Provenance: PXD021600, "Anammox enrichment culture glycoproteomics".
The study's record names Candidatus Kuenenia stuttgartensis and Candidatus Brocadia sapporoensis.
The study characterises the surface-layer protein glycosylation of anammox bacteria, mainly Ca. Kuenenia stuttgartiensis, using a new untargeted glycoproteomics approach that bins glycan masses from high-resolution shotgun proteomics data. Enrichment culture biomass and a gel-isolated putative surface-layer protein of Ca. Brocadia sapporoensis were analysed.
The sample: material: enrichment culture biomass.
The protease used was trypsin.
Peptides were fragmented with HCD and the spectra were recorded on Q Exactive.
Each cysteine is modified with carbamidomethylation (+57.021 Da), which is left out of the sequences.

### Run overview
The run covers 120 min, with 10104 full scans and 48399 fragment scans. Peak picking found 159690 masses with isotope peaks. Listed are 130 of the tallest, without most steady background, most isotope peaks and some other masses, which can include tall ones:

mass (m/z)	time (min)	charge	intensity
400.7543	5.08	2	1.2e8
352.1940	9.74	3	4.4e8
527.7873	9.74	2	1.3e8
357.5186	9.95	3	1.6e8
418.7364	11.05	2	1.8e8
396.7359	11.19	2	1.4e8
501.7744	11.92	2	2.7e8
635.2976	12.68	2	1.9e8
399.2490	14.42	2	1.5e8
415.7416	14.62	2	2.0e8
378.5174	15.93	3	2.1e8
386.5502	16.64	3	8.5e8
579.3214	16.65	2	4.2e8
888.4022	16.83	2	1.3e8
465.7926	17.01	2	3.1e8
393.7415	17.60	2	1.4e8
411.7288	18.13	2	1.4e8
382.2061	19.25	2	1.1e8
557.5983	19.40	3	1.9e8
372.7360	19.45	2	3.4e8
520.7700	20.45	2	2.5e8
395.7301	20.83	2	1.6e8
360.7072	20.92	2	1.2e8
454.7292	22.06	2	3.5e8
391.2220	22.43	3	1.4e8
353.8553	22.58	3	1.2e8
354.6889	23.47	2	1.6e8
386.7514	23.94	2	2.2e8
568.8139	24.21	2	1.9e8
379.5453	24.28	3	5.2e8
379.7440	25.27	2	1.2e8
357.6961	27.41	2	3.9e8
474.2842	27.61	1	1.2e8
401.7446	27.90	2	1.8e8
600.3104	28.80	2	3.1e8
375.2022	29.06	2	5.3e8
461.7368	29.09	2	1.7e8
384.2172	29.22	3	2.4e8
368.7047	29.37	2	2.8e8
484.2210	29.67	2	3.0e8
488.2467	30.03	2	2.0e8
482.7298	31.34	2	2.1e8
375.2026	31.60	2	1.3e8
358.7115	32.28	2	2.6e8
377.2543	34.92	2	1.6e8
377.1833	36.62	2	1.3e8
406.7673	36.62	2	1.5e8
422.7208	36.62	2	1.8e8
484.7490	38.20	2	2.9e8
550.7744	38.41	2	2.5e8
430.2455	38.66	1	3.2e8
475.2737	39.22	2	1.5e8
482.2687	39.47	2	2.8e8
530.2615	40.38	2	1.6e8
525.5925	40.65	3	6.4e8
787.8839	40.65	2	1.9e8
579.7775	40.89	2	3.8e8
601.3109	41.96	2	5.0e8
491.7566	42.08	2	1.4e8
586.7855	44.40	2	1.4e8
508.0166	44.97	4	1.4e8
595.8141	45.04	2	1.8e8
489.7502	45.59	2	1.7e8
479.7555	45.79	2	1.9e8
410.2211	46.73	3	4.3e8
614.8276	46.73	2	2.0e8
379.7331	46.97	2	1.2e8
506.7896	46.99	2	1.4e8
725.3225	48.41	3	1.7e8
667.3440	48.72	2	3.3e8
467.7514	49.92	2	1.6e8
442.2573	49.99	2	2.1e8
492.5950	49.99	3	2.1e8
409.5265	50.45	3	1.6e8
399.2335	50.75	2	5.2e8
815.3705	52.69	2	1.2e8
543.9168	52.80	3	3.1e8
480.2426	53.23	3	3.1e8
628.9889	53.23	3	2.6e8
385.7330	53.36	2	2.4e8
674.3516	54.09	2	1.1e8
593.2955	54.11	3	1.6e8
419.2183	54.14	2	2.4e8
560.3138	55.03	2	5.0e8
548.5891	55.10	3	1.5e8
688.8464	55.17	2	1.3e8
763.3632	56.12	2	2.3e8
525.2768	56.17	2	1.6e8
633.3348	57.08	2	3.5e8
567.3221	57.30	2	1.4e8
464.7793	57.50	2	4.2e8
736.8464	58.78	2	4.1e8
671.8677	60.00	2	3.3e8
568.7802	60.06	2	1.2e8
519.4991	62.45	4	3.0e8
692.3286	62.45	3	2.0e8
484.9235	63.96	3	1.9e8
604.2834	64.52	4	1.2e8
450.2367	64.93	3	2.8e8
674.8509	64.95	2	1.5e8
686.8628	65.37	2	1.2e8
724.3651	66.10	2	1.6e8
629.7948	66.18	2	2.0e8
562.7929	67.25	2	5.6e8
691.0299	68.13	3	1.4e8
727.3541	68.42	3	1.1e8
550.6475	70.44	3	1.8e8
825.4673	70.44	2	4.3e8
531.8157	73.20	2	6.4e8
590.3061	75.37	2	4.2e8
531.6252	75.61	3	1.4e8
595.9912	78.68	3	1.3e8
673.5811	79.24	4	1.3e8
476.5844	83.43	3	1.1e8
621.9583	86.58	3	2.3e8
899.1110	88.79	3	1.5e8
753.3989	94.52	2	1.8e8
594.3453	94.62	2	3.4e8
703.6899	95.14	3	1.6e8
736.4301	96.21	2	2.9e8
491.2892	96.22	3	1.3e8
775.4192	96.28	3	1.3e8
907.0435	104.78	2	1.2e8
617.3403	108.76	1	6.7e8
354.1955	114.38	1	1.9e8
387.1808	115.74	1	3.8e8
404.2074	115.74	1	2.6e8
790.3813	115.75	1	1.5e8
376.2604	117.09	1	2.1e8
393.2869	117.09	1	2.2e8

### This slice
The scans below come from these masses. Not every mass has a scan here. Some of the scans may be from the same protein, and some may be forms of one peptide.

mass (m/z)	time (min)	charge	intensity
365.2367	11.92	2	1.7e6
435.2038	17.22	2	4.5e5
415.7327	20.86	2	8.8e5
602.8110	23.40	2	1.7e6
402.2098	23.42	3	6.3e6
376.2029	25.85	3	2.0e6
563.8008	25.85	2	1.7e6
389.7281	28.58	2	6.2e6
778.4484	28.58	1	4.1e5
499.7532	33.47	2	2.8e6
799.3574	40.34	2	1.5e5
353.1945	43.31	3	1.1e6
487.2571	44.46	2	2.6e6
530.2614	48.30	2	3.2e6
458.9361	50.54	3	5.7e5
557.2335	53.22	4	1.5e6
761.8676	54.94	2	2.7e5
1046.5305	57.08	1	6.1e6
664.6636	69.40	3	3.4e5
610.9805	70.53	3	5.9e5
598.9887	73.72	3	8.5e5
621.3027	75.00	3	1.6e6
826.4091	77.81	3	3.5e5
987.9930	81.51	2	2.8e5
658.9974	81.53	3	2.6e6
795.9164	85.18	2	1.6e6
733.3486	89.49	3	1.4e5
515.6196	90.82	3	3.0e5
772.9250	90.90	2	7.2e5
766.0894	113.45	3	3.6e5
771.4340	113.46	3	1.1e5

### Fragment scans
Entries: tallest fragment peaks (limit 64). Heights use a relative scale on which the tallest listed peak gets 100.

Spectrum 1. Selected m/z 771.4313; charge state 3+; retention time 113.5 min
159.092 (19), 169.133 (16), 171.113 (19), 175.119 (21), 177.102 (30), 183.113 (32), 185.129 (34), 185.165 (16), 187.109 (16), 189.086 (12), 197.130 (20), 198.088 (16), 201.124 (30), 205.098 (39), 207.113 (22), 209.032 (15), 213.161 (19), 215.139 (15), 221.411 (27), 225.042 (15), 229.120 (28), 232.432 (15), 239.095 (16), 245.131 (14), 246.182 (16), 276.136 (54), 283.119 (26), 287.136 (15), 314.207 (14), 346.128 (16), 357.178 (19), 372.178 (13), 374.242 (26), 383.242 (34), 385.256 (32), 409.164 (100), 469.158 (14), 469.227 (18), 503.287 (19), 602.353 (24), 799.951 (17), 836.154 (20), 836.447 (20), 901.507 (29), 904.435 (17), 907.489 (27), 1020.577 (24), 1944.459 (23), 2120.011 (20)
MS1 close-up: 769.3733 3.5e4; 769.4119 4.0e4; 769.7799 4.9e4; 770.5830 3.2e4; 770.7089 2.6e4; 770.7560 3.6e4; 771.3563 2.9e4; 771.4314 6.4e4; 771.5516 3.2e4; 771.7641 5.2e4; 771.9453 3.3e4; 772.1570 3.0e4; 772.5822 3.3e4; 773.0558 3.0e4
Annotated peaks: 246.182 y2+, 374.242 y3+, 503.287 y4+, 602.353 y5+, 836.447 y7+, 907.489 y8+, 1020.577 y9+, 205.098 b2+, 276.136 b3+, 177.102 a2+, 287.136 int(GSAA), 357.178 int(VEQ)
Match: GFAIGSAALTAM(+15.99)ALIASFVEQVK picked at isotope +1
Probability correct: 90%

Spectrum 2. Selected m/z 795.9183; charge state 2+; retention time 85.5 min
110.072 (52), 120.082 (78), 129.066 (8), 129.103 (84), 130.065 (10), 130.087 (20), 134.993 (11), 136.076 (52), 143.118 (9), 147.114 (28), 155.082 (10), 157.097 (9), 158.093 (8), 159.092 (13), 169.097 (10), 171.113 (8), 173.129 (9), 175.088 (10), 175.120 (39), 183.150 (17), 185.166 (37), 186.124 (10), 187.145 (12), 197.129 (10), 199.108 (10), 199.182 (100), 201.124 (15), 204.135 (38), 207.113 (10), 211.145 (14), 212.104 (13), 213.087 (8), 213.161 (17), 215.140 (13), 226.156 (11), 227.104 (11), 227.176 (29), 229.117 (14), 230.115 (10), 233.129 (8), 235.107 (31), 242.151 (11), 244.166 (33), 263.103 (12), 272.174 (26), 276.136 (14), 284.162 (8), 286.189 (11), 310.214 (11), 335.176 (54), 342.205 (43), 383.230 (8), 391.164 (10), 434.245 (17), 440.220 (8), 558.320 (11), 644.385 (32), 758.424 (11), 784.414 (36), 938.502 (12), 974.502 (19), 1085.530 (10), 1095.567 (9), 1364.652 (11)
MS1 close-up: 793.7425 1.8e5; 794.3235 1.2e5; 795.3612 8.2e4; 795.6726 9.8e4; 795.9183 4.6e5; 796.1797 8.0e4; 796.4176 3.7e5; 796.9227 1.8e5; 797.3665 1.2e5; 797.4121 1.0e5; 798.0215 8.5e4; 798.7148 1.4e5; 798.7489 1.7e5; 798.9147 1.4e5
Annotated peaks: 147.114 y1+, 204.135 y2+, 335.176 y3+, 434.245 y4+, 644.385 y6+, 758.424 y7+, 974.502 y9+, 1364.652 y12+, 227.176 b2+, 342.205 b3+, 129.103 y1-H2O+, 130.087 y1-NH3+, 186.124 y2-H2O+, 1085.530 y10-NH3+, 199.182 a2+, 310.214 int(PLV), 391.164 int(DFQ), 120.082 Imm-F
Match: IIDFQTDNPLVMGK
Probability correct: 99%

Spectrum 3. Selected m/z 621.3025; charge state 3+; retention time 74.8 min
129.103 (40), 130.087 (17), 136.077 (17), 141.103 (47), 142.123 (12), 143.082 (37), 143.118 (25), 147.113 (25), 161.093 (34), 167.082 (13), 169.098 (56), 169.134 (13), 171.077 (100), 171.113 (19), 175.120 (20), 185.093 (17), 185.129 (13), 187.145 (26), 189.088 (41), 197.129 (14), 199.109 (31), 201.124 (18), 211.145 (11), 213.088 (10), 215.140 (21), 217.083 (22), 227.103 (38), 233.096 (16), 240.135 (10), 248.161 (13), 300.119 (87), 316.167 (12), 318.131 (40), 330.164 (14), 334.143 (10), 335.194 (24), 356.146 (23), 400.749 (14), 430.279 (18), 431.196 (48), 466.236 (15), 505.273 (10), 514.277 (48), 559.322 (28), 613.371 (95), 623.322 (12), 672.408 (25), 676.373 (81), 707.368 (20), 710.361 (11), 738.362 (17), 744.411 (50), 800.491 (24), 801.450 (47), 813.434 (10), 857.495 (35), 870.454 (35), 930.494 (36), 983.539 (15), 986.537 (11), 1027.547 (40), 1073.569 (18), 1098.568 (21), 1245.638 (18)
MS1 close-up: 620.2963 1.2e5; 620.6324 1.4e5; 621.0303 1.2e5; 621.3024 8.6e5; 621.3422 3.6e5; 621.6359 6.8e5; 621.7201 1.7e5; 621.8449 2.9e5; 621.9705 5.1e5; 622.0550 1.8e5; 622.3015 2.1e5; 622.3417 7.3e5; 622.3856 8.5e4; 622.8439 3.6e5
Annotated peaks: 147.113 y1+, 248.161 y2+, 335.194 y3+, 466.236 y4+, 676.373 y6+, 813.434 y7+, 870.454 y8+, 983.539 y9+, 1098.568 y10+, 1245.638 y11+, 623.322 y11++, 707.368 y13++, 189.088 b2+, 318.131 b3+, 129.103 y1-H2O+, 130.087 y1-NH3+, 171.077 b2-H2O+, 300.119 b3-H2O+, 161.093 a2+, 316.167 int(PAF), 334.143 int(AFD), 431.196 int(PAFD)
Match: STEMPAFDIGHPLMSTK
Probability correct: 99%

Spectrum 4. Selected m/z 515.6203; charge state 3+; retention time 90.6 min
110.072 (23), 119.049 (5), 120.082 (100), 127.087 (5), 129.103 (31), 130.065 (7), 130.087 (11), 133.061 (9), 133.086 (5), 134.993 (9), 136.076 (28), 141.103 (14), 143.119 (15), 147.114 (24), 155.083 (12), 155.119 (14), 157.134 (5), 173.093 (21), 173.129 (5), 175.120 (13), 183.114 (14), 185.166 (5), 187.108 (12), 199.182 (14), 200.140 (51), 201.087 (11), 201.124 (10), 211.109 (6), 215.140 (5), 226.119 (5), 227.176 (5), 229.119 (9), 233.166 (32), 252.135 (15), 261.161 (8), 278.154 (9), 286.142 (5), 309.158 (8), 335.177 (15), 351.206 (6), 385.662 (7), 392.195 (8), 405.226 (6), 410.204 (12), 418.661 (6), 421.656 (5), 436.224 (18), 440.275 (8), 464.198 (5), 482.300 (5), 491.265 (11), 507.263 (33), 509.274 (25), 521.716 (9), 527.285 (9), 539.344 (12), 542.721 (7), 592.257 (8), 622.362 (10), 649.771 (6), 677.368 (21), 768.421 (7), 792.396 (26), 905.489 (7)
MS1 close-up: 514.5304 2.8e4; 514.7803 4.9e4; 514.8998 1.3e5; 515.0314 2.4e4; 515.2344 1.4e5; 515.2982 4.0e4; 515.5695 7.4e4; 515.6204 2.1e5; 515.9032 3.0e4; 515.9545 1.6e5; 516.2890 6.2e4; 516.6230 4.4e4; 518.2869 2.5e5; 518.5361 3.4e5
Annotated peaks: 147.114 y1+, 278.154 y2+, 335.177 y3+, 436.224 y4+, 507.263 y5+, 677.368 y7+, 792.396 y8+, 905.489 y9+, 527.285 b6+, 129.103 y1-H2O+, 130.087 y1-NH3+, 309.158 b4-H2O+, 410.204 b5-H2O+, 509.274 b6-H2O+, 622.362 b7-H2O+, 226.119 int(GPA), 286.142 int(IDG), 482.300 int(PATVI)
Match: TGPATVIIDGIATGMK
Probability correct: 99%

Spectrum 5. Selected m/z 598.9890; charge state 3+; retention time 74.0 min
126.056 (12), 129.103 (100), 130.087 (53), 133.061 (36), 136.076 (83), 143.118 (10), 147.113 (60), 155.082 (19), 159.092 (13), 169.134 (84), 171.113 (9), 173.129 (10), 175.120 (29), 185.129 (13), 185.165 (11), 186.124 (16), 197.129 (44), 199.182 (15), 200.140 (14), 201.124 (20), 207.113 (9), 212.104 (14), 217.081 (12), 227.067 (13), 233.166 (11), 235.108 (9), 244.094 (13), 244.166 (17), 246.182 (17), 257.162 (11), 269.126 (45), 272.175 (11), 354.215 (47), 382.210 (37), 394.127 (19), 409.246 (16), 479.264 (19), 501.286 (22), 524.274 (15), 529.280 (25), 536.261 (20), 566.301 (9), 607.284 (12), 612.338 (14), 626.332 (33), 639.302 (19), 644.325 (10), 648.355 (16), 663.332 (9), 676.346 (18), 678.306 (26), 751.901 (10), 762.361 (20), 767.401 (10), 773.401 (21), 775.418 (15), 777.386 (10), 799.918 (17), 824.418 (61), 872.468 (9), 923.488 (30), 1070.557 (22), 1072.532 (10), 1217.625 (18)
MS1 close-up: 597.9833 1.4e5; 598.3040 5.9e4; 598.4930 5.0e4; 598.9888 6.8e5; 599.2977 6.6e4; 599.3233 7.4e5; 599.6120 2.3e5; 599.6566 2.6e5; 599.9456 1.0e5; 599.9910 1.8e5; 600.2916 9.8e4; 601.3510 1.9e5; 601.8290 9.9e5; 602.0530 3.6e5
Annotated peaks: 147.113 y1+, 246.182 y2+, 409.246 y3+, 524.274 y4+, 639.302 y5+, 767.401 y6+, 824.418 y7+, 923.488 y8+, 1070.557 y9+, 1217.625 y10+, 799.918 y15++, 197.129 b2+, 872.468 b9+, 129.103 y1-H2O+, 130.087 y1-NH3+, 169.134 a2+, 212.104 int(PGG), 269.126 int(PGGG), 382.210 int(PGGGL), 394.127 int(DDY), 479.264 int(PPGGGL), 529.280 int(PGGGLF), 136.076 Imm-Y
Match: VPPGGGLFFVGKDDYVK
Probability correct: 99%

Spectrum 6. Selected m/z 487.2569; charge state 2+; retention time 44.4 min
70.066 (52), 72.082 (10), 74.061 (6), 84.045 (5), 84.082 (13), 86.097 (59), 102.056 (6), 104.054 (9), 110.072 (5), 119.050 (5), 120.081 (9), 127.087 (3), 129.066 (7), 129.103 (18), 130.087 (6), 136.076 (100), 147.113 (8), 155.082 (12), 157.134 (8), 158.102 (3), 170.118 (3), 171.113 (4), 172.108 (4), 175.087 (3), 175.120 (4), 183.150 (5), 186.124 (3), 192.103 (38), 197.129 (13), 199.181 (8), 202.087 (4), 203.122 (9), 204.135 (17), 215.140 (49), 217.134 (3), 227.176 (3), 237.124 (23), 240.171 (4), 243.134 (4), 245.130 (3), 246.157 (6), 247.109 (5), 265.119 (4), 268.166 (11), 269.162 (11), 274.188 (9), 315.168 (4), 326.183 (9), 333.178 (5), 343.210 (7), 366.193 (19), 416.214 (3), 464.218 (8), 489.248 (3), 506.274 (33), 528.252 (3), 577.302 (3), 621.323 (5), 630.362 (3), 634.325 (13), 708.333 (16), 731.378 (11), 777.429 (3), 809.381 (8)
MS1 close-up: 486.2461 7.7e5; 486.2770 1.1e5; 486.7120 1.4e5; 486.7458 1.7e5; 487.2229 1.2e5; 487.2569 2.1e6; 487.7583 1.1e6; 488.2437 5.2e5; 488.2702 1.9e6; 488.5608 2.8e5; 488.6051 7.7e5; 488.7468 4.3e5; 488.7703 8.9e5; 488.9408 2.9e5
Annotated peaks: 147.113 y1+, 204.135 y2+, 333.178 y3+, 464.218 y4+, 577.302 y5+, 634.325 y6+, 731.378 y7+, 366.193 y7++, 243.134 b2+, 129.103 y1-H2O+, 130.087 y1-NH3+, 186.124 y2-H2O+, 315.168 y3-H2O+, 809.381 b8-H2O+, 102.056 a1+, 215.140 a2+, 268.166 int(IPG), 528.252 int(PGIME), 70.066 Imm-P, 84.045 Imm-E-H2O, 84.082 Imm-K-NH3, 86.097 Imm-L/I, 104.054 Imm-M
Match: EIPGIMEGK
Probability correct: 99%

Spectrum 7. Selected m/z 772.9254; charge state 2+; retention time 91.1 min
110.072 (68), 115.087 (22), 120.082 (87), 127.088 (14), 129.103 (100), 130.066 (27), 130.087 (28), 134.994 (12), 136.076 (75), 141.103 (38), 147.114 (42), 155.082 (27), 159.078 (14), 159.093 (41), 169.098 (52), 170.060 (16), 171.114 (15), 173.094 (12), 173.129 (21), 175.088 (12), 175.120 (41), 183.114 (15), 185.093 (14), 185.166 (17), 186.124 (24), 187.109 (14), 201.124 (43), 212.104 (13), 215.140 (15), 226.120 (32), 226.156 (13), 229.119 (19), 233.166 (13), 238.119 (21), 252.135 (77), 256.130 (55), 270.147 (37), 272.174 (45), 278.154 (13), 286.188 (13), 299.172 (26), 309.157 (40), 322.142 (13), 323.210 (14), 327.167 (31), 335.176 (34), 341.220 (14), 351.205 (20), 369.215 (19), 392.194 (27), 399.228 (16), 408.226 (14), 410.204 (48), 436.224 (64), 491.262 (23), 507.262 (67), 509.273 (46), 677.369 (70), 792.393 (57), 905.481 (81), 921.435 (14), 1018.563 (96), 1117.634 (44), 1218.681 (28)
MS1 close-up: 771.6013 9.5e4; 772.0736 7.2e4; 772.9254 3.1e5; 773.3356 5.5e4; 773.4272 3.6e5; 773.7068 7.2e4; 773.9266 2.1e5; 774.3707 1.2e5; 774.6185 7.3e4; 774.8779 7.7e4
Same neutral mass as scan 4, at another charge. Shared peaks include scan 4's y1+, y2+, y3+, y4+, y5+, y7+, y8+ and y9+.
Annotated peaks: 147.114 y1+, 278.154 y2+, 335.176 y3+, 436.224 y4+, 507.262 y5+, 677.369 y7+, 792.393 y8+, 905.481 y9+, 1018.563 y10+, 1117.634 y11+, 1218.681 y12+, 159.078 b2+, 256.130 b3+, 327.167 b4+, 129.103 y1-H2O+, 130.087 y1-NH3+, 238.119 b3-H2O+, 309.157 b4-H2O+, 410.204 b5-H2O+, 509.273 b6-H2O+, 299.172 a4+, 127.088 int(GP-CO), 141.103 int(PA-CO), 155.082 int(GP), 169.098 int(PA), 171.114 int(GI), 173.094 int(AT), 173.129 int(TV-CO), 183.114 int(TV-H2O), 201.124 int(TV), 226.120 int(GPA), 229.119 int(ID), 252.135 int(PAT-H2O), 270.147 int(PAT), 369.215 int(PATV), 399.228 int(IIDG)
Match: TGPATVIIDGIATGMK
Probability correct: 99%

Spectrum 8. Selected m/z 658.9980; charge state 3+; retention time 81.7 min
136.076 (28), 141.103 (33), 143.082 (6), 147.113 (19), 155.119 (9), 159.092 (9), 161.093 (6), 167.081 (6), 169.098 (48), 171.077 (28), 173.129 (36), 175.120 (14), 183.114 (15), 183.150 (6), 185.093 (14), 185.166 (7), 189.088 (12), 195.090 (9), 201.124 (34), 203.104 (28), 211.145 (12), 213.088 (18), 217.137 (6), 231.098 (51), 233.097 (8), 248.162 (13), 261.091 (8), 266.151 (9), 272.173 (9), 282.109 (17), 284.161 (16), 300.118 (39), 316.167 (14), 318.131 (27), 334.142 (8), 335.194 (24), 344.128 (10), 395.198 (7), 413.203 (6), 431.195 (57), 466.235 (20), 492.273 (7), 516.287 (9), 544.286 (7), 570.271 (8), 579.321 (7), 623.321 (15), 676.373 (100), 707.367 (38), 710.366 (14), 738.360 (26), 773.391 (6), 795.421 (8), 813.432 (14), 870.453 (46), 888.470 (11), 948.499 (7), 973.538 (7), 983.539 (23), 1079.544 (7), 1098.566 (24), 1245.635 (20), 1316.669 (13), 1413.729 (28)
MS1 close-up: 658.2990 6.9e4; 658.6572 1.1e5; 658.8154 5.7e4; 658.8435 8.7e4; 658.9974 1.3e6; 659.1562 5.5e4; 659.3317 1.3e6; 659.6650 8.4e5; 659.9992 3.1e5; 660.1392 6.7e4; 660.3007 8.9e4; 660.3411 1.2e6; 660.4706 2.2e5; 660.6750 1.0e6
Relative to scan 3, the neutral mass is about 113.09 Da heavier. Recurring here: that scan's y6+, y7+, y8+, y9+, y10+, y11+, y11++ and y13++.
Annotated peaks: 147.113 y1+, 248.162 y2+, 335.194 y3+, 466.235 y4+, 579.321 y5+, 676.373 y6+, 813.432 y7+, 870.453 y8+, 983.539 y9+, 492.273 y9++, 1098.566 y10+, 1245.635 y11+, 623.321 y11++, 1316.669 y12+, 1413.729 y13+, 707.367 y13++, 201.124 b2+, 795.421 y7-H2O+, 183.114 b2-H2O+, 284.161 b3-H2O+, 413.203 b4-H2O+, 173.129 a2+, 141.103 int(PA-CO), 161.093 int(ST-CO), 169.098 int(PA), 171.077 int(ST-H2O), 183.150 int(PL-CO), 189.088 int(ST), 195.090 int(GH), 203.104 int(TE-CO), 211.145 int(PL), 213.088 int(TE-H2O), 231.098 int(TE), 233.097 int(EM-CO), 261.091 int(EM), 300.118 int(STE-H2O), 316.167 int(PAF), 318.131 int(STE), 334.142 int(AFD), 431.195 int(PAFD)
Match: ISTEMPAFDIGHPLMSTK
Probability correct: 99%

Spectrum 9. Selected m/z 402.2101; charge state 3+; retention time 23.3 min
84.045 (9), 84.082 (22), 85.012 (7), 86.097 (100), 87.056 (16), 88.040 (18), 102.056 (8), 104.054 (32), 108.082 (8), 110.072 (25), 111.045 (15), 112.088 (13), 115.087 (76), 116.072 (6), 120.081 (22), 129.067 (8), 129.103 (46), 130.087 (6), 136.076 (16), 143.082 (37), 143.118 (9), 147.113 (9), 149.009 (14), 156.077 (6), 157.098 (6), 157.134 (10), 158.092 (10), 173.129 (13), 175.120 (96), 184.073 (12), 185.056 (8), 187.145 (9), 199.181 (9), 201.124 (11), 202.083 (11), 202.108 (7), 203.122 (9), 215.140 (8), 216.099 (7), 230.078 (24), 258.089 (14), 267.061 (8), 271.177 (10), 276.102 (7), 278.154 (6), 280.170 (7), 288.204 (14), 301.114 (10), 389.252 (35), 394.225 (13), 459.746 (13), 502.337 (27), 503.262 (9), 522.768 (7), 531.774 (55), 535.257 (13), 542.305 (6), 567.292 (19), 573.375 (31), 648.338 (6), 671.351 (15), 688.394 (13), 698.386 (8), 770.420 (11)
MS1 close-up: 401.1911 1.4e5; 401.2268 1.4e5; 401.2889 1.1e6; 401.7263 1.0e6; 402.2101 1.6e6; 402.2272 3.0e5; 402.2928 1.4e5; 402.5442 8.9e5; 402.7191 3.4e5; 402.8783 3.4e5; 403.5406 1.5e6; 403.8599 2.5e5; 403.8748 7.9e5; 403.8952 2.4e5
Annotated peaks: 175.120 y1+, 280.170 y4++, 394.225 y6++, 459.746 y7++, 503.262 y8++, 531.774 y9++, 567.292 y10++, 143.082 b2+, 158.092 y1-NH3+, 542.305 y4-NH3+, 671.351 y5-NH3+, 770.420 y6-NH3+, 522.768 y9-H2O++, 115.087 a2+, 216.099 int(AGS), 258.089 int(GSM-H2O), 276.102 int(GSM), 84.045 Imm-E-H2O, 102.056 Imm-E, 104.054 Imm-M, 112.088 Imm-R-NH3
Match: AAGSMVEEVRR
Probability correct: 99%

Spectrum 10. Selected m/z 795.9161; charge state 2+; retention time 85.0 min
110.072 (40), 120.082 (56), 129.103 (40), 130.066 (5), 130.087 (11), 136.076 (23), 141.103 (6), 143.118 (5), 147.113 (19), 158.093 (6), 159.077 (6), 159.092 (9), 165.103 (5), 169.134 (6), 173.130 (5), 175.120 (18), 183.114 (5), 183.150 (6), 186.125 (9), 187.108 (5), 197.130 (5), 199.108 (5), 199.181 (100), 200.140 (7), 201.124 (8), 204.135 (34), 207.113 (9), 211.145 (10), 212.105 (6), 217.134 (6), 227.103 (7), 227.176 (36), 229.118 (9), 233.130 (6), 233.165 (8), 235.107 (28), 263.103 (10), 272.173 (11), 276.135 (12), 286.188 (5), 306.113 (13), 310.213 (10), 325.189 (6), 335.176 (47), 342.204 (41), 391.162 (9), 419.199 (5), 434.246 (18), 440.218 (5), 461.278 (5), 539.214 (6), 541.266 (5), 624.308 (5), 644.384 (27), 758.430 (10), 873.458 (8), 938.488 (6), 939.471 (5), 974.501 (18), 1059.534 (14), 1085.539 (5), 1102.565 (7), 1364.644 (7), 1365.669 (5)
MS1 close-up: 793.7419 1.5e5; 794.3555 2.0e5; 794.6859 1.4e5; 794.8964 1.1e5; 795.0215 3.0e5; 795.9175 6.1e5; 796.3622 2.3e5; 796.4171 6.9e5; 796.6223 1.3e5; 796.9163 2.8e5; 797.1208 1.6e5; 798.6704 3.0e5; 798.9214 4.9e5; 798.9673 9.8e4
The same precursor as scan 2 and at about the same time. Recurring here: that scan's b3+, y1+, y2+, y3+, y4+, y6+, y7+ and y9+.
Annotated peaks: 147.113 y1+, 204.135 y2+, 335.176 y3+, 434.246 y4+, 644.384 y6+, 758.430 y7+, 873.458 y8+, 974.501 y9+, 1102.565 y10+, 227.176 b2+, 342.204 b3+, 129.103 y1-H2O+, 130.087 y1-NH3+, 186.125 y2-H2O+, 187.108 y2-NH3+, 1085.539 y10-NH3+, 199.181 a2+, 183.150 int(PL-CO), 201.124 int(ID-CO), 211.145 int(PL), 212.105 int(NP), 229.118 int(ID), 235.107 int(DF-CO), 263.103 int(DF), 276.135 int(FQ), 310.213 int(PLV), 325.189 int(NPL), 391.162 int(DFQ), 440.218 int(DNPL), 120.082 Imm-F
Match: IIDFQTDNPLVMGK
Probability correct: 99%

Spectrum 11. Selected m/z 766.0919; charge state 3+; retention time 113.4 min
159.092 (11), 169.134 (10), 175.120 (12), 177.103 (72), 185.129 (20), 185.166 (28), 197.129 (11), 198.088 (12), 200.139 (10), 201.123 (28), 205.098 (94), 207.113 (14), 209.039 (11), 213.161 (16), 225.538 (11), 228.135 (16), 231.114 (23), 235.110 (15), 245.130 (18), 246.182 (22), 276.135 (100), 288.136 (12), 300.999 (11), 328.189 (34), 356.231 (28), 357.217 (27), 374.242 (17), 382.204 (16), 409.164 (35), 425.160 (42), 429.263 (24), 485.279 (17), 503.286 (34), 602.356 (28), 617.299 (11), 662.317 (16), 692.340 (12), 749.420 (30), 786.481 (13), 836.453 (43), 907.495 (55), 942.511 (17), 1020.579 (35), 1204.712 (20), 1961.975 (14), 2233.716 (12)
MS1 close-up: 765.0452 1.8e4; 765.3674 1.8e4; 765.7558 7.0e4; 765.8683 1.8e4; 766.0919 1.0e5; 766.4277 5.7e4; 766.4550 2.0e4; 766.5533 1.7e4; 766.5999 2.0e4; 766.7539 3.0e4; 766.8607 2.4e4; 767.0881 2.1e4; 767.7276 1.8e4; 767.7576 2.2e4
Annotated peaks: 246.182 y2+, 374.242 y3+, 503.286 y4+, 602.356 y5+, 749.420 y6+, 836.453 y7+, 907.495 y8+, 1020.579 y9+, 1204.712 y11+, 205.098 b2+, 276.135 b3+, 356.231 y3-H2O+, 357.217 y3-NH3+, 485.279 y4-H2O+, 942.511 b11-H2O+, 177.103 a2+, 185.129 int(AI), 200.139 int(QV-CO), 207.113 int(SF-CO), 228.135 int(QV), 235.110 int(SF)
Match: GFAIGSAALTAMALIASFVEQVK picked at isotope +1
Probability correct: 99%

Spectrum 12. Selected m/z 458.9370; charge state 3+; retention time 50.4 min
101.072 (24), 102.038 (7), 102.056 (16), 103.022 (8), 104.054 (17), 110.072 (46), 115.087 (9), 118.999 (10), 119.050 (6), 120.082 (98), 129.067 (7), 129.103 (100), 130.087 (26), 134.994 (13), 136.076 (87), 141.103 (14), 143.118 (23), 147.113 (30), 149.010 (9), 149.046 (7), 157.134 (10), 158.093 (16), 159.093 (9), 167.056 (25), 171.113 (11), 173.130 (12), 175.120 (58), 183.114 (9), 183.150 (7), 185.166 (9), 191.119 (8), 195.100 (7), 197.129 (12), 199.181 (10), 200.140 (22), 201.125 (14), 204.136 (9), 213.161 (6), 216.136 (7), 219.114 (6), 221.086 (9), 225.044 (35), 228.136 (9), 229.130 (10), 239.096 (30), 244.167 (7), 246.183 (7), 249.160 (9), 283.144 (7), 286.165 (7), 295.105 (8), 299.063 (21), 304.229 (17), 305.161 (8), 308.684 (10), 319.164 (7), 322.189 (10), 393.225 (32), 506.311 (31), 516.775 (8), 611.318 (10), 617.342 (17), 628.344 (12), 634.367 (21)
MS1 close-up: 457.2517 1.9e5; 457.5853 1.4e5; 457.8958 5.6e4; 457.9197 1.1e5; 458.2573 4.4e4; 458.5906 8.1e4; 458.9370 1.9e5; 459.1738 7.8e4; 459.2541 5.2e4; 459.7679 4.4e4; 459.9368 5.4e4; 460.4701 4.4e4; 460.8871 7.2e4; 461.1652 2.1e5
Annotated peaks: 175.120 y1+, 322.189 y2+, 393.225 y3+, 506.311 y4+, 634.367 y5+, 216.136 b2+, 286.165 b5++, 628.344 b6+, 158.093 y1-NH3+, 305.161 y2-NH3+, 617.342 y5-NH3+, 611.318 b6-NH3+, 101.072 Imm-Q, 120.082 Imm-F
Match: KSLNQGLQIAFR
Probability correct: 99%

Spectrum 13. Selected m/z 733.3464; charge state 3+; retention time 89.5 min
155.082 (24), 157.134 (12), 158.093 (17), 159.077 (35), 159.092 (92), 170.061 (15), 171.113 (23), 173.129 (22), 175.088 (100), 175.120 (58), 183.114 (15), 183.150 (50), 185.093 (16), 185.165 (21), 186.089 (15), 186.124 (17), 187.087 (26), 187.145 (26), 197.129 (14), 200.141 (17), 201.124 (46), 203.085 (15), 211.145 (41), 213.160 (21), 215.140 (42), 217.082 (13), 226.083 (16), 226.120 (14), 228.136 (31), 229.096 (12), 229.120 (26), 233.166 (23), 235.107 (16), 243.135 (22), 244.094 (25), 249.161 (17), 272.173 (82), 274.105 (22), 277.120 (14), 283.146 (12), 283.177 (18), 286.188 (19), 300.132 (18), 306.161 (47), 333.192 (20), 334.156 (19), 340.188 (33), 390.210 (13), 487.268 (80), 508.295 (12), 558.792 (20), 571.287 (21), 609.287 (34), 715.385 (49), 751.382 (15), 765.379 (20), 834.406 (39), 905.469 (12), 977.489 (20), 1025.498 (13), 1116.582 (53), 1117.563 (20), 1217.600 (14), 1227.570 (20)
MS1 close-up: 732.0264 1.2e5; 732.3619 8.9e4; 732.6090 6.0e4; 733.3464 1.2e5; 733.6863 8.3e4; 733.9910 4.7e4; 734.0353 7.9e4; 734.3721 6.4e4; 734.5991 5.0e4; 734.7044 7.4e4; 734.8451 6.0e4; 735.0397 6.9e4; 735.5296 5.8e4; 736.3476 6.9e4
Annotated peaks: 571.287 y4+, 977.489 y7+, 1227.570 y9+, 203.085 b2+, 175.088 a2+
Match: AMNELNNAISYYDKYNFK
Probability correct: 50%

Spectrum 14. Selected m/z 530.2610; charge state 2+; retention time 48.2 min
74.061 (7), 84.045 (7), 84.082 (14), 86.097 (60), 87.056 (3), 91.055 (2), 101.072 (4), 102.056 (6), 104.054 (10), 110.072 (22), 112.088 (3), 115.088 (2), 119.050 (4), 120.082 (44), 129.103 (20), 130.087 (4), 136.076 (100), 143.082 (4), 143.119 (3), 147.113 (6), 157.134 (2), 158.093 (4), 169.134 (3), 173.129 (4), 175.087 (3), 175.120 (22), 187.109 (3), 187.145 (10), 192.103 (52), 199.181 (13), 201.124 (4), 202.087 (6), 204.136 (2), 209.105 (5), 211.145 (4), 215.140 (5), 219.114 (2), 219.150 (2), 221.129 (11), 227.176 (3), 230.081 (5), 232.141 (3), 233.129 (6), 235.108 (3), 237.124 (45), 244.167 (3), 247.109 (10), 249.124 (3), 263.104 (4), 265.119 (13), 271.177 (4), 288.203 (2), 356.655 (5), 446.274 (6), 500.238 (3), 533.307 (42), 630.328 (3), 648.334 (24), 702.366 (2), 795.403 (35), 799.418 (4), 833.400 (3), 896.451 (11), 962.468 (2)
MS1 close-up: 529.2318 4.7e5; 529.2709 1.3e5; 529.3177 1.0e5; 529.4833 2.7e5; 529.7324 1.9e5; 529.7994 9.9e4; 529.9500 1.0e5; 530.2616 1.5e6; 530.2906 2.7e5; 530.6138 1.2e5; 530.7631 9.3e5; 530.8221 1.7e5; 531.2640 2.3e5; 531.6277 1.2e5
Annotated peaks: 175.120 y1+, 288.203 y2+, 446.274 y4+, 533.307 y5+, 648.334 y6+, 795.403 y7+, 896.451 y8+, 265.119 b2+, 158.093 y1-NH3+, 271.177 y2-NH3+, 630.328 y6-H2O+, 247.109 b2-H2O+, 237.124 a2+, 187.145 int(TL-CO), 215.140 int(TL), 221.129 int(TF-CO), 235.108 int(FD-CO), 249.124 int(TF), 263.104 int(FD), 74.061 Imm-T, 86.097 Imm-L/I, 112.088 Imm-R-NH3, 120.082 Imm-F, 136.076 Imm-Y
Match: YTFDSGTLR
Probability correct: 99%

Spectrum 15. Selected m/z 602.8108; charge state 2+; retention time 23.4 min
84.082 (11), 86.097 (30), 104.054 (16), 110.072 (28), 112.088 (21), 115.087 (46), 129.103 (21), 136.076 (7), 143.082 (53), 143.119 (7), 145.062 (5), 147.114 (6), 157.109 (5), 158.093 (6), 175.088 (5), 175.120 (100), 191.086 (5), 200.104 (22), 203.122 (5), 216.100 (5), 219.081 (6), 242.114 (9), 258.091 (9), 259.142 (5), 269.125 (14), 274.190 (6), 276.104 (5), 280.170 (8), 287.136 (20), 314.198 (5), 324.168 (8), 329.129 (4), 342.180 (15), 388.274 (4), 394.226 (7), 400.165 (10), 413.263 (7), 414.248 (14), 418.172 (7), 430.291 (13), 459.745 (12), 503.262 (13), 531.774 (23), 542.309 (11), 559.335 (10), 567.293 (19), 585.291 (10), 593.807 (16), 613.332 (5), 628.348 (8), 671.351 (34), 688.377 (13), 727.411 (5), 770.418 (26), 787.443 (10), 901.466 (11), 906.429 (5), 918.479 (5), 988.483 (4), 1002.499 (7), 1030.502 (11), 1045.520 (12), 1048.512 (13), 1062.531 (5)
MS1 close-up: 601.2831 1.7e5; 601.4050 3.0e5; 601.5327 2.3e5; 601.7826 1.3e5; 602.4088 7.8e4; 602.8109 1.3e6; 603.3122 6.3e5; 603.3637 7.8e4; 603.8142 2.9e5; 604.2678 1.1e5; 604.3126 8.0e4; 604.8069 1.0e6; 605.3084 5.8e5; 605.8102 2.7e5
The same neutral mass as scan 9, at another charge and at about the same time. Shared peaks include scan 9's b2+, y1+, y6++, y7++, y8++, y9++ and y10++.
Annotated peaks: 175.120 y1+, 430.291 y3+, 559.335 y4+, 688.377 y5+, 787.443 y6+, 394.226 y6++, 918.479 y7+, 459.745 y7++, 503.262 y8++, 1062.531 y9+, 531.774 y9++, 567.293 y10++, 143.082 b2+, 200.104 b3+, 287.136 b4+, 1030.502 b10+, 157.109 y1-H2O+, 158.093 y1-NH3+, 314.198 y2-NH3+, 413.263 y3-NH3+, 542.309 y4-NH3+, 671.351 y5-NH3+, 770.418 y6-NH3+, 901.466 y7-NH3+, 988.483 y8-NH3+, 1045.520 y9-NH3+, 269.125 b4-H2O+, 400.165 b5-H2O+, 115.087 a2+, 259.142 a4+, 593.807 precursor-H2O++, 145.062 int(GS), 191.086 int(SM-CO), 216.100 int(AGS), 219.081 int(SM), 258.091 int(GSM-H2O), 276.104 int(GSM), 104.054 Imm-M, 112.088 Imm-R-NH3
Match: AAGSMVEEVRR
Probability correct: 99%

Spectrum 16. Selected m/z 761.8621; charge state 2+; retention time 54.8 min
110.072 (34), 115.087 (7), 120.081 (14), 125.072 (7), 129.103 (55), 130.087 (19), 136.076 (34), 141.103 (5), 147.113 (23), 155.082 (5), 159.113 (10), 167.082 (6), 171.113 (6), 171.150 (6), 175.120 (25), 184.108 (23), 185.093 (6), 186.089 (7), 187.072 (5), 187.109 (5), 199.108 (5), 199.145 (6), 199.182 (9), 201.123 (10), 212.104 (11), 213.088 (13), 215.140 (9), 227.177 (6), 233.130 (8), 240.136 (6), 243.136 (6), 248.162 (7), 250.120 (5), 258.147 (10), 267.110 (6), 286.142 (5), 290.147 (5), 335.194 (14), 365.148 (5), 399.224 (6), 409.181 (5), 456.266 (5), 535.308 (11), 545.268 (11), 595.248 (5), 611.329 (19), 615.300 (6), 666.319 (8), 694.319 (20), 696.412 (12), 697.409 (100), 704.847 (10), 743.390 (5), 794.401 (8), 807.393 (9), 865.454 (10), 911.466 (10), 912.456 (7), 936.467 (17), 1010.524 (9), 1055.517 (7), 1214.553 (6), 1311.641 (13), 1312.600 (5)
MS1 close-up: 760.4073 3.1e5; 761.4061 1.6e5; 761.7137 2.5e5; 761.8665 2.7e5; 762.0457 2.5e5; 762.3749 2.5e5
Annotated peaks: 147.113 y1+, 248.162 y2+, 335.194 y3+, 535.308 y5+, 794.401 y7+, 865.454 y8+, 936.467 y9+, 1214.553 y11+, 1311.641 y12+, 704.847 y13++, 212.104 b2+, 129.103 y1-H2O+, 130.087 y1-NH3+, 184.108 a2+, 136.076 Imm-Y
Match: NPPDYAACVSISTK
Probability correct: 90%

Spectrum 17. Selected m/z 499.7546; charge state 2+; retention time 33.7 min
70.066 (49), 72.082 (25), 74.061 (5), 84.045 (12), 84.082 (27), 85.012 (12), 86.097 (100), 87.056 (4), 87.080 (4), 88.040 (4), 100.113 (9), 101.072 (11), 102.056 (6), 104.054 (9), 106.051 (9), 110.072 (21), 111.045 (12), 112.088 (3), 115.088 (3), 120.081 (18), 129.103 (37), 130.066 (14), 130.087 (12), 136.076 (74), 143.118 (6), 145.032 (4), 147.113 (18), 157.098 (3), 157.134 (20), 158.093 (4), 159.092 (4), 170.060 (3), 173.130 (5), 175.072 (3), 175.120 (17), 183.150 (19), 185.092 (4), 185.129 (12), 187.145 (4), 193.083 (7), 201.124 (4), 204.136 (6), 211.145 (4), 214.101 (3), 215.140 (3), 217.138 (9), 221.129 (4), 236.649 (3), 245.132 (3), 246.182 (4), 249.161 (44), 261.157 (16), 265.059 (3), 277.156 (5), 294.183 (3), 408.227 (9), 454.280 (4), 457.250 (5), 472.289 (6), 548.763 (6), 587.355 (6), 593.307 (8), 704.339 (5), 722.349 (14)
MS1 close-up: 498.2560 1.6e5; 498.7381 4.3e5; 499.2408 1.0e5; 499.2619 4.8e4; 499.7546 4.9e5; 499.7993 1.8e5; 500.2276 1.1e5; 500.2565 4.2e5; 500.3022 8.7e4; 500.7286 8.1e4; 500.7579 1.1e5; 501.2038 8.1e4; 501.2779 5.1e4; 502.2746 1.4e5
Annotated peaks: 147.113 y1+, 204.136 y2+, 261.157 y3+, 408.227 y4+, 593.307 y7+, 722.349 y8+, 277.156 b2+, 129.103 y1-H2O+, 130.087 y1-NH3+, 704.339 y8-H2O+, 249.161 a2+, 84.045 Imm-E-H2O, 84.082 Imm-K-NH3, 86.097 Imm-L/I, 102.056 Imm-E, 120.081 Imm-F, 136.076 Imm-Y
Match: YIEGGAFGGK
Probability correct: 99%

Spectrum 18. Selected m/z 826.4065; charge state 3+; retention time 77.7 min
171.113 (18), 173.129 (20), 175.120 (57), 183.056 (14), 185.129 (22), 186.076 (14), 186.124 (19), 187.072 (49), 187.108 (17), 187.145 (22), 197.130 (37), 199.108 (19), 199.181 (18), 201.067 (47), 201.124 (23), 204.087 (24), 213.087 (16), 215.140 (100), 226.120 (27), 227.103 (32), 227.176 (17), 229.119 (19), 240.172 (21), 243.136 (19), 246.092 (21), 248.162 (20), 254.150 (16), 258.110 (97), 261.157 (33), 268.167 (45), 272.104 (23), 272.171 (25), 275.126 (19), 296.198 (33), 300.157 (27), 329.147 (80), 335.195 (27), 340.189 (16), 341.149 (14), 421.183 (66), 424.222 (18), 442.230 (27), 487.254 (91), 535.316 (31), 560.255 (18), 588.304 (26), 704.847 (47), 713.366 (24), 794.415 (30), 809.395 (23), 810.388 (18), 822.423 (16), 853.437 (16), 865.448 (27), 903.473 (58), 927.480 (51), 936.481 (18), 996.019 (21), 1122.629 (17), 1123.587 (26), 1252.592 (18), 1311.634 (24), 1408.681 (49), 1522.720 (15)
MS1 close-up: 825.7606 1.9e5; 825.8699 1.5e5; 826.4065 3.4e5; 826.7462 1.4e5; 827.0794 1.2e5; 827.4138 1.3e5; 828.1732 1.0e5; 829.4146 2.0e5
Against scan 16, the neutral mass is about 954.49 Da heavier. Recurring here: scan 16's y2+, y3+, y5+, y7+, y8+, y9+, y12+ and y13++.
Annotated peaks: 248.162 y2+, 335.195 y3+, 535.316 y5+, 794.415 y7+, 865.448 y8+, 936.481 y9+, 1311.634 y12+, 1408.681 y13+, 704.847 y13++, 1522.720 y14+, 243.136 b2+, 340.189 b3+, 424.222 y8-H2O++, 809.395 b8-H2O+, 215.140 a2+, 268.167 int(IPG)
Match: EIPGIMEGKNPPDYAACVSISTK
Probability correct: 99%

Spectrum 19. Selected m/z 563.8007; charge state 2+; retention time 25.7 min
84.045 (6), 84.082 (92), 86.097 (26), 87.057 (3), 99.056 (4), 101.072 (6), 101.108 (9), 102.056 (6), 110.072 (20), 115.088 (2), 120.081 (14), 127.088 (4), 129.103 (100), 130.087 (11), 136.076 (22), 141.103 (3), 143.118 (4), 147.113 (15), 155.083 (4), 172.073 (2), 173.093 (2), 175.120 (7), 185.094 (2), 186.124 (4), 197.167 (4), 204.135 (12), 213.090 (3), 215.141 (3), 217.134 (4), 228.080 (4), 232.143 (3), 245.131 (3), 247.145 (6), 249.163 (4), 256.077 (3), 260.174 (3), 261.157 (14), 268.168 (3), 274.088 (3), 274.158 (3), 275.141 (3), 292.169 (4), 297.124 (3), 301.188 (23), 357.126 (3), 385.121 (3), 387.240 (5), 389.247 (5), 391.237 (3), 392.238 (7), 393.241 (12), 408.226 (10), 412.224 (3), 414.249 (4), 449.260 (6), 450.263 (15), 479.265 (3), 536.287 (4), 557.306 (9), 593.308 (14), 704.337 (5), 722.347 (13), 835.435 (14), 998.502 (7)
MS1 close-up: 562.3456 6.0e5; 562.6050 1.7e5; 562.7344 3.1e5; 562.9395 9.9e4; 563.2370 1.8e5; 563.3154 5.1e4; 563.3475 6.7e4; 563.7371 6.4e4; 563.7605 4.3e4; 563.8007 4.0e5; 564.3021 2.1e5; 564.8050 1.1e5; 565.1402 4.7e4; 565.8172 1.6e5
Against scan 17, the neutral mass is about 128.09 Da heavier. Shared peaks include scan 17's y1+, y2+, y3+, y4+, y7+ and y8+.
Annotated peaks: 147.113 y1+, 204.135 y2+, 261.157 y3+, 408.226 y4+, 479.265 y5+, 536.287 y6+, 593.308 y7+, 722.347 y8+, 835.435 y9+, 998.502 y10+, 292.169 b2+, 129.103 y1-H2O+, 130.087 y1-NH3+, 186.124 y2-H2O+, 704.337 y8-H2O+, 274.158 b2-H2O+, 275.141 b2-NH3+, 387.240 b3-H2O+, 101.108 a1+, 84.045 Imm-E-H2O, 84.082 Imm-K-NH3, 86.097 Imm-L/I, 102.056 Imm-E, 120.081 Imm-F, 136.076 Imm-Y
Match: KYIEGGAFGGK
Probability correct: 99%

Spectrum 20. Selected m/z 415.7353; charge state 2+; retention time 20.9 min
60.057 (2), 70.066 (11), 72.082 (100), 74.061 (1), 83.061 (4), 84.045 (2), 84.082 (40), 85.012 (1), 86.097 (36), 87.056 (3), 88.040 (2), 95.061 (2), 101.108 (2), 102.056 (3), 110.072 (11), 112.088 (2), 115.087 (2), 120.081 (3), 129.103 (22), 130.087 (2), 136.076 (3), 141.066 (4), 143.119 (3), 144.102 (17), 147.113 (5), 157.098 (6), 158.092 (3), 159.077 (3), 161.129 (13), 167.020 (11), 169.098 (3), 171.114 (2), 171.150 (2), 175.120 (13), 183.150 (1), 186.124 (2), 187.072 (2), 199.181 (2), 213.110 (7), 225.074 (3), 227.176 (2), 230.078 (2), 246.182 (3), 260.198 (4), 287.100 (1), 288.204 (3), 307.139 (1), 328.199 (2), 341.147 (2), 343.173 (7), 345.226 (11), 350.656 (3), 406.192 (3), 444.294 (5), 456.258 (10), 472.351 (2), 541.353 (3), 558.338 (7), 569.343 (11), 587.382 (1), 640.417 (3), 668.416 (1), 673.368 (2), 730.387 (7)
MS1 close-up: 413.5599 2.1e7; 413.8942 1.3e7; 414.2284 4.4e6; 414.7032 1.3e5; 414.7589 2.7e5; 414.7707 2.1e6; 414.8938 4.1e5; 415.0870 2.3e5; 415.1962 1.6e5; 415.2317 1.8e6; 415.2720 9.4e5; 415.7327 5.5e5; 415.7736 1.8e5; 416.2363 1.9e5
Annotated peaks: 175.120 y1+, 288.204 y2+, 345.226 y3+, 444.294 y4+, 558.338 y5+, 673.368 y6+, 730.387 y7+, 157.098 b2+, 158.092 y1-NH3+, 328.199 y3-NH3+, 129.103 a2+, 143.119 int(GL-CO), 171.114 int(GL), 230.078 int(DN), 287.100 int(GDN), 72.082 Imm-V, 86.097 Imm-L/I, 87.056 Imm-N, 88.040 Imm-D, 112.088 Imm-R-NH3
Match: VGDNVGLR picked at isotope +1
Probability correct: 99%

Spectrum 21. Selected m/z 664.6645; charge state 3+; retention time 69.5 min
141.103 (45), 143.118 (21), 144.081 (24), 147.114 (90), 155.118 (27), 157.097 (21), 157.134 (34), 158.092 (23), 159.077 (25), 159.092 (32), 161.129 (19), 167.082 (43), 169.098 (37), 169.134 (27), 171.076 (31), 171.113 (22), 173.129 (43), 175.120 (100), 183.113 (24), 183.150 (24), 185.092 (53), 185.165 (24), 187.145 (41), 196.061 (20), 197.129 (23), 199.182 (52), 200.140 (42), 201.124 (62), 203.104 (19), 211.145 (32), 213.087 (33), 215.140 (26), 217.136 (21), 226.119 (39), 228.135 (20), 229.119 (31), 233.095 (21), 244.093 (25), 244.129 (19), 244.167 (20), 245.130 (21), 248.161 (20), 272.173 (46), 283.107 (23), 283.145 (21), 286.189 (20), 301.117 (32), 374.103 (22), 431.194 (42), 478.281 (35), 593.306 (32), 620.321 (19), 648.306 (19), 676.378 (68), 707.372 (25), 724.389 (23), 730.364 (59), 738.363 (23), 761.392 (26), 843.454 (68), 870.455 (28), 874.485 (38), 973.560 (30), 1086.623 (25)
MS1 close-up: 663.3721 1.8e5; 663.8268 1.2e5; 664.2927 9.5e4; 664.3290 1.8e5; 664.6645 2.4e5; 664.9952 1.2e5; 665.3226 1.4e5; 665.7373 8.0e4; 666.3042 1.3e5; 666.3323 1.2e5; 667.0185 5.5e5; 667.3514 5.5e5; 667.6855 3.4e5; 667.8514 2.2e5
Annotated peaks: 147.114 y1+, 248.161 y2+, 676.378 y6+, 870.455 y8+, 707.372 y13++, 201.124 b2+, 183.113 b2-H2O+, 173.129 a2+
Match: ISTEM(+15.99)PAFDIGHPLMSTK picked at isotope +1
Probability correct: 75%

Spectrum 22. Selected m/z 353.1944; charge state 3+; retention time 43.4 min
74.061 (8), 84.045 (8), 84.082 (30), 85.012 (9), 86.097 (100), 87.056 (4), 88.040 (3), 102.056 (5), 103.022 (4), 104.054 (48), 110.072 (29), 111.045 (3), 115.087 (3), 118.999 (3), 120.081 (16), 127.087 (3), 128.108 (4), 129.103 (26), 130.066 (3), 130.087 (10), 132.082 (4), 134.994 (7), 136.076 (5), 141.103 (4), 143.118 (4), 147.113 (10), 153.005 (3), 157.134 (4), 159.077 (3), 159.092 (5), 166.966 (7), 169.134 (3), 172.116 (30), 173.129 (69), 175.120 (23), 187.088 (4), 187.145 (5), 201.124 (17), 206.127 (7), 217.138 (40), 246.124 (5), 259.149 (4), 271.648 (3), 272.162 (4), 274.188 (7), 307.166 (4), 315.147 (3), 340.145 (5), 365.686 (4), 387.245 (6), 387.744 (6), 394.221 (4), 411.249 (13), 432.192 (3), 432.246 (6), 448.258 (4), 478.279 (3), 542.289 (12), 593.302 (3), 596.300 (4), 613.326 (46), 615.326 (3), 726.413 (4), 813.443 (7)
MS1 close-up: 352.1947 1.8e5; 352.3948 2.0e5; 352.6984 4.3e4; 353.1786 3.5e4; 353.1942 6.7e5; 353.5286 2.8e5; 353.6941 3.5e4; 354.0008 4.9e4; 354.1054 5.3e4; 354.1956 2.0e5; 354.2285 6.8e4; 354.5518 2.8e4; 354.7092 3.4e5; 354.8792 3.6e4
Annotated peaks: 175.120 y1+, 274.188 y2+, 411.249 y3+, 206.127 y3++, 542.289 y4+, 271.648 y4++, 613.326 y5+, 307.166 y5++, 726.413 y6+, 813.443 y7+, 394.221 y3-NH3+, 596.300 y5-NH3+, 217.138 a2+, 173.129 int(IS-CO), 201.124 int(IS), 272.162 int(SIA), 340.145 int(AMH), 86.097 Imm-L/I, 104.054 Imm-M, 110.072 Imm-H
Match: MISIAMHVR
Probability correct: 99%

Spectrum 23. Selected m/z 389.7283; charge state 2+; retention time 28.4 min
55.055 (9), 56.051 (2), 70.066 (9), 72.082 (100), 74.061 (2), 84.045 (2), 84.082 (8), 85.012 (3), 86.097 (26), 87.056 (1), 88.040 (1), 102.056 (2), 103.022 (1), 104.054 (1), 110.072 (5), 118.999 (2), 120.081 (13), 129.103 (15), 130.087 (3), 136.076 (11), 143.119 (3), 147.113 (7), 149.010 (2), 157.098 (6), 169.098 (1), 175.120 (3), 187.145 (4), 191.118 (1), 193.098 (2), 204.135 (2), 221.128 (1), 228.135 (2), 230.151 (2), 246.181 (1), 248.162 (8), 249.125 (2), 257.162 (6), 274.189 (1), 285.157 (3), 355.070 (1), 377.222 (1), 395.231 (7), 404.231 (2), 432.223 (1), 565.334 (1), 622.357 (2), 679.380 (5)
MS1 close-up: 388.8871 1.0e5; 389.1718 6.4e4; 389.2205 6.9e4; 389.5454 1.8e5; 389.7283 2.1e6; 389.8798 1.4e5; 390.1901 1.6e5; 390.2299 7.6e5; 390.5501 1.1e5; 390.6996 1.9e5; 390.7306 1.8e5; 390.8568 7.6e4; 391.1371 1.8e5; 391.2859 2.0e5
Annotated peaks: 147.113 y1+, 248.162 y2+, 395.231 y3+, 565.334 y5+, 622.357 y6+, 679.380 y7+, 157.098 b2+, 130.087 y1-NH3+, 230.151 y2-H2O+, 377.222 y3-H2O+, 129.103 a2+, 221.128 int(FT-CO), 228.135 int(GGI), 249.125 int(FT), 285.157 int(GGGI), 72.082 Imm-V, 74.061 Imm-T, 84.082 Imm-K-NH3, 86.097 Imm-L/I, 120.081 Imm-F
Match: VGGGIFTK
Probability correct: 99%

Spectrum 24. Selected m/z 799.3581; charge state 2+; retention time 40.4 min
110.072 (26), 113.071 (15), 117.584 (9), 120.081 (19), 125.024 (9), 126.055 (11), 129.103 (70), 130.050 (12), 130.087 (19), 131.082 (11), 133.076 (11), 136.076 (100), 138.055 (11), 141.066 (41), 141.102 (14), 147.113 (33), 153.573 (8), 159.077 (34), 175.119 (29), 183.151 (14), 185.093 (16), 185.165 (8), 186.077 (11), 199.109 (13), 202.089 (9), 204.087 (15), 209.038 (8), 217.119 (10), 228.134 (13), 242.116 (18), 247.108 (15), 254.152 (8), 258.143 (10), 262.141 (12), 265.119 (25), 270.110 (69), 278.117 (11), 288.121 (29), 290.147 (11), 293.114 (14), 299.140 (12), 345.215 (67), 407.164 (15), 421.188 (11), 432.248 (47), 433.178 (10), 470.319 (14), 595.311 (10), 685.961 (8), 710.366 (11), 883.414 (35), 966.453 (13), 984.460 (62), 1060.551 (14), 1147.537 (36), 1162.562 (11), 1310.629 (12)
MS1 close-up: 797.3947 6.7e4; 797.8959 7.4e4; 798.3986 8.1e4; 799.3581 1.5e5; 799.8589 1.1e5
Annotated peaks: 147.113 y1+, 345.215 y3+, 432.248 y4+, 595.311 y5+, 883.414 y8+, 984.460 y9+, 1147.537 y10+, 159.077 b2+, 288.121 b3+, 129.103 y1-H2O+, 130.087 y1-NH3+, 966.453 y9-H2O+, 141.066 b2-H2O+, 270.110 b3-H2O+, 433.178 b4-H2O+, 131.082 a2+, 185.093 int(SP), 199.109 int(PT), 247.108 int(YT-H2O), 265.119 int(YT), 278.117 int(NY), 293.114 int(EY), 136.076 Imm-Y
Match: GTEYYTSSNYSPTK
Probability correct: 99%

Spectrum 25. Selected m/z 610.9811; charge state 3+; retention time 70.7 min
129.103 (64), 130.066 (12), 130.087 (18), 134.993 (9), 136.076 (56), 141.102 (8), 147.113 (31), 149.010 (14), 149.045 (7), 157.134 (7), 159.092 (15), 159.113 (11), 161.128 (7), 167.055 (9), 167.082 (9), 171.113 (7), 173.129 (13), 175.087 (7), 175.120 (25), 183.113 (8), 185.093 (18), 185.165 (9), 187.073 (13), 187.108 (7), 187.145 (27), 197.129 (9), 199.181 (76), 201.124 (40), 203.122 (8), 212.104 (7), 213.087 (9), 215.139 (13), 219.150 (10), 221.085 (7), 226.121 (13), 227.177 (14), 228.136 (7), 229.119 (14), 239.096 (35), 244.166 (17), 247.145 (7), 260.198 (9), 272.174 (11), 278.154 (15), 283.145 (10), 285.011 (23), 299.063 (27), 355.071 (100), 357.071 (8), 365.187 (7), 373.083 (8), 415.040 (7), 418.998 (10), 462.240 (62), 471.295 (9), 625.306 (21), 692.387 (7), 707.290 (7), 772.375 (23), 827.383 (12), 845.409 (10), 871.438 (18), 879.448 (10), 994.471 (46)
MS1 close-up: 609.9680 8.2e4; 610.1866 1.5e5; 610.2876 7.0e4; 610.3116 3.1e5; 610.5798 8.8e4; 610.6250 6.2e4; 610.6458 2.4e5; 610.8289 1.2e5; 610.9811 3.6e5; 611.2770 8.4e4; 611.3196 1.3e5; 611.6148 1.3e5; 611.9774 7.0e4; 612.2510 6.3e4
Annotated peaks: 147.113 y1+, 278.154 y2+, 365.187 y3+, 462.240 y4+, 625.306 y5+, 772.375 y6+, 871.438 y7+, 845.409 b9+, 129.103 y1-H2O+, 130.087 y1-NH3+, 187.108 a2+, 136.076 Imm-Y
Match: VDKN(+0.98)GSVGSIVFYPSMK picked at isotope +2
Probability correct: 90%

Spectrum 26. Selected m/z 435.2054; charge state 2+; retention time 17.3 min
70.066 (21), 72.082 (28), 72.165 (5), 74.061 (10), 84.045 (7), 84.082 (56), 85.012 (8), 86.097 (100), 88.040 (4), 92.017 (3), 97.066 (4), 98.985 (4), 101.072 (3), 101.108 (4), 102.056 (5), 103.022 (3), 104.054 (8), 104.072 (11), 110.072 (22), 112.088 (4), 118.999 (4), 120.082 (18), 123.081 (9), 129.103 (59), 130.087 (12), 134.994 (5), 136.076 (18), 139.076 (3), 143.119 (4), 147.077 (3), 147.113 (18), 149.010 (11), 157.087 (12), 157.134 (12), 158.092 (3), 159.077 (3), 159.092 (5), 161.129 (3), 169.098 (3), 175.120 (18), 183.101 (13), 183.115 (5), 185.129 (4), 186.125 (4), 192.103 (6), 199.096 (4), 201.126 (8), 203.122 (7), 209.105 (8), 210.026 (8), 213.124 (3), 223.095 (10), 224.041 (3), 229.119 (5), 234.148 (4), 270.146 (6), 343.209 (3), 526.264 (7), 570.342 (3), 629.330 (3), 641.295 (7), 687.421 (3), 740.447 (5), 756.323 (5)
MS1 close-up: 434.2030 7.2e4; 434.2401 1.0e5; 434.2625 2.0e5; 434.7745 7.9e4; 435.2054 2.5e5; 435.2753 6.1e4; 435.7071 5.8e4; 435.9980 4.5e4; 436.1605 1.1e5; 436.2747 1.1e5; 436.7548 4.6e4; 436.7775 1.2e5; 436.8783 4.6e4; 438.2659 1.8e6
Annotated peaks: 175.120 y1+, 526.264 y4+, 641.295 y5+, 756.323 y6+, 229.119 b2+, 158.092 y1-NH3+, 201.126 a2+, 74.061 Imm-T, 86.097 Imm-L/I, 88.040 Imm-D, 112.088 Imm-R-NH3, 136.076 Imm-Y
Match: LDDTYSR
Probability correct: 95%

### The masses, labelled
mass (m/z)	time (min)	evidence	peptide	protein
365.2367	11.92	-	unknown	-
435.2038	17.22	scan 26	LDDTYSR	Carboxypeptidase regulatory-like domain-containing protein (Q1Q3D6)
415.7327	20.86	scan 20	VGDNVGLR picked at isotope +1	Carboxypeptidase regulatory-like domain-containing protein (Q1Q3D6)
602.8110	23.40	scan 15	AAGSMVEEVRR	ppa
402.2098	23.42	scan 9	AAGSMVEEVRR	ppa
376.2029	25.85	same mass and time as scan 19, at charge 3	KYIEGGAFGGK	ppa
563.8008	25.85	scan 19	KYIEGGAFGGK	ppa
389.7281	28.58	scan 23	VGGGIFTK	ppa
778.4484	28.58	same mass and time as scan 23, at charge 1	VGGGIFTK	ppa
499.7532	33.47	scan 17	YIEGGAFGGK	ppa
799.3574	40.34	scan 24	GTEYYTSSNYSPTK	ppa
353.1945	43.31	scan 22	MISIAMHVR	ppa
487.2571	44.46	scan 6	EIPGIMEGK	ppa
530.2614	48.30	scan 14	YTFDSGTLR	Carboxypeptidase regulatory-like domain-containing protein (Q1Q3D6)
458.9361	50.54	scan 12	KSLNQGLQIAFR	ppa
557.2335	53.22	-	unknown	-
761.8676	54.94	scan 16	NPPDYAACVSISTK	ppa
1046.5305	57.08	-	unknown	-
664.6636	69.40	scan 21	ISTEM(+15.99)PAFDIGHPLMSTK picked at isotope +1 (uncertain)	ppa, if the peptide is right
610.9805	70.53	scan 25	VDKN(+0.98)GSVGSIVFYPSMK picked at isotope +2	Carboxypeptidase regulatory-like domain-containing protein (Q1Q3D6)
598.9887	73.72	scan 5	VPPGGGLFFVGKDDYVK	Carboxypeptidase regulatory-like domain-containing protein (Q1Q3D6)
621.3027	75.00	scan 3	STEMPAFDIGHPLMSTK	ppa
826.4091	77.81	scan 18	EIPGIMEGKNPPDYAACVSISTK	ppa
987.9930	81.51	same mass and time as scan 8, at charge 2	ISTEMPAFDIGHPLMSTK	ppa
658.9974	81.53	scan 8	ISTEMPAFDIGHPLMSTK	ppa
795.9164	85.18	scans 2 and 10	IIDFQTDNPLVMGK	Carboxypeptidase regulatory-like domain-containing protein (Q1Q3D6)
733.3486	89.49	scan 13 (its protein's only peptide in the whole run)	AMNELNNAISYYDKYNFK (uncertain)	rfe, if the peptide is right (rests on one peptide)
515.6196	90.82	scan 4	TGPATVIIDGIATGMK	ppa
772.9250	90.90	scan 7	TGPATVIIDGIATGMK	ppa
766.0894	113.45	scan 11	GFAIGSAALTAMALIASFVEQVK picked at isotope +1	ppa
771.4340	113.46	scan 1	GFAIGSAALTAM(+15.99)ALIASFVEQVK picked at isotope +1	ppa

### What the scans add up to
- Scans 1, 3, 4, 6, 7, 8, 9, 11, 12, 15, 16, 17, 18, 19, 22, 23 and 24: 14 peptides of Putative K(+)-stimulated pyrophosphate-energized sodium pump (ppa, Q1PZR6, Kuenenia stuttgartiensis). These scans cover residues 51-68, 113-121, 195-206, 261-268, 420-433, 441-456, 549-571, 637-647, 651-673 and 732-742 of its 800 residues. Scan 21 may belong here too.
- Scans 2, 5, 10, 14, 20, 25 and 26: 6 peptides of Carboxypeptidase regulatory-like domain-containing protein (KsCSTR_22620, Q1Q3D6, Kuenenia stuttgartiensis). These scans cover residues 24-32, 110-126, 159-172, 177-193 and 199-213 of its 245 residues.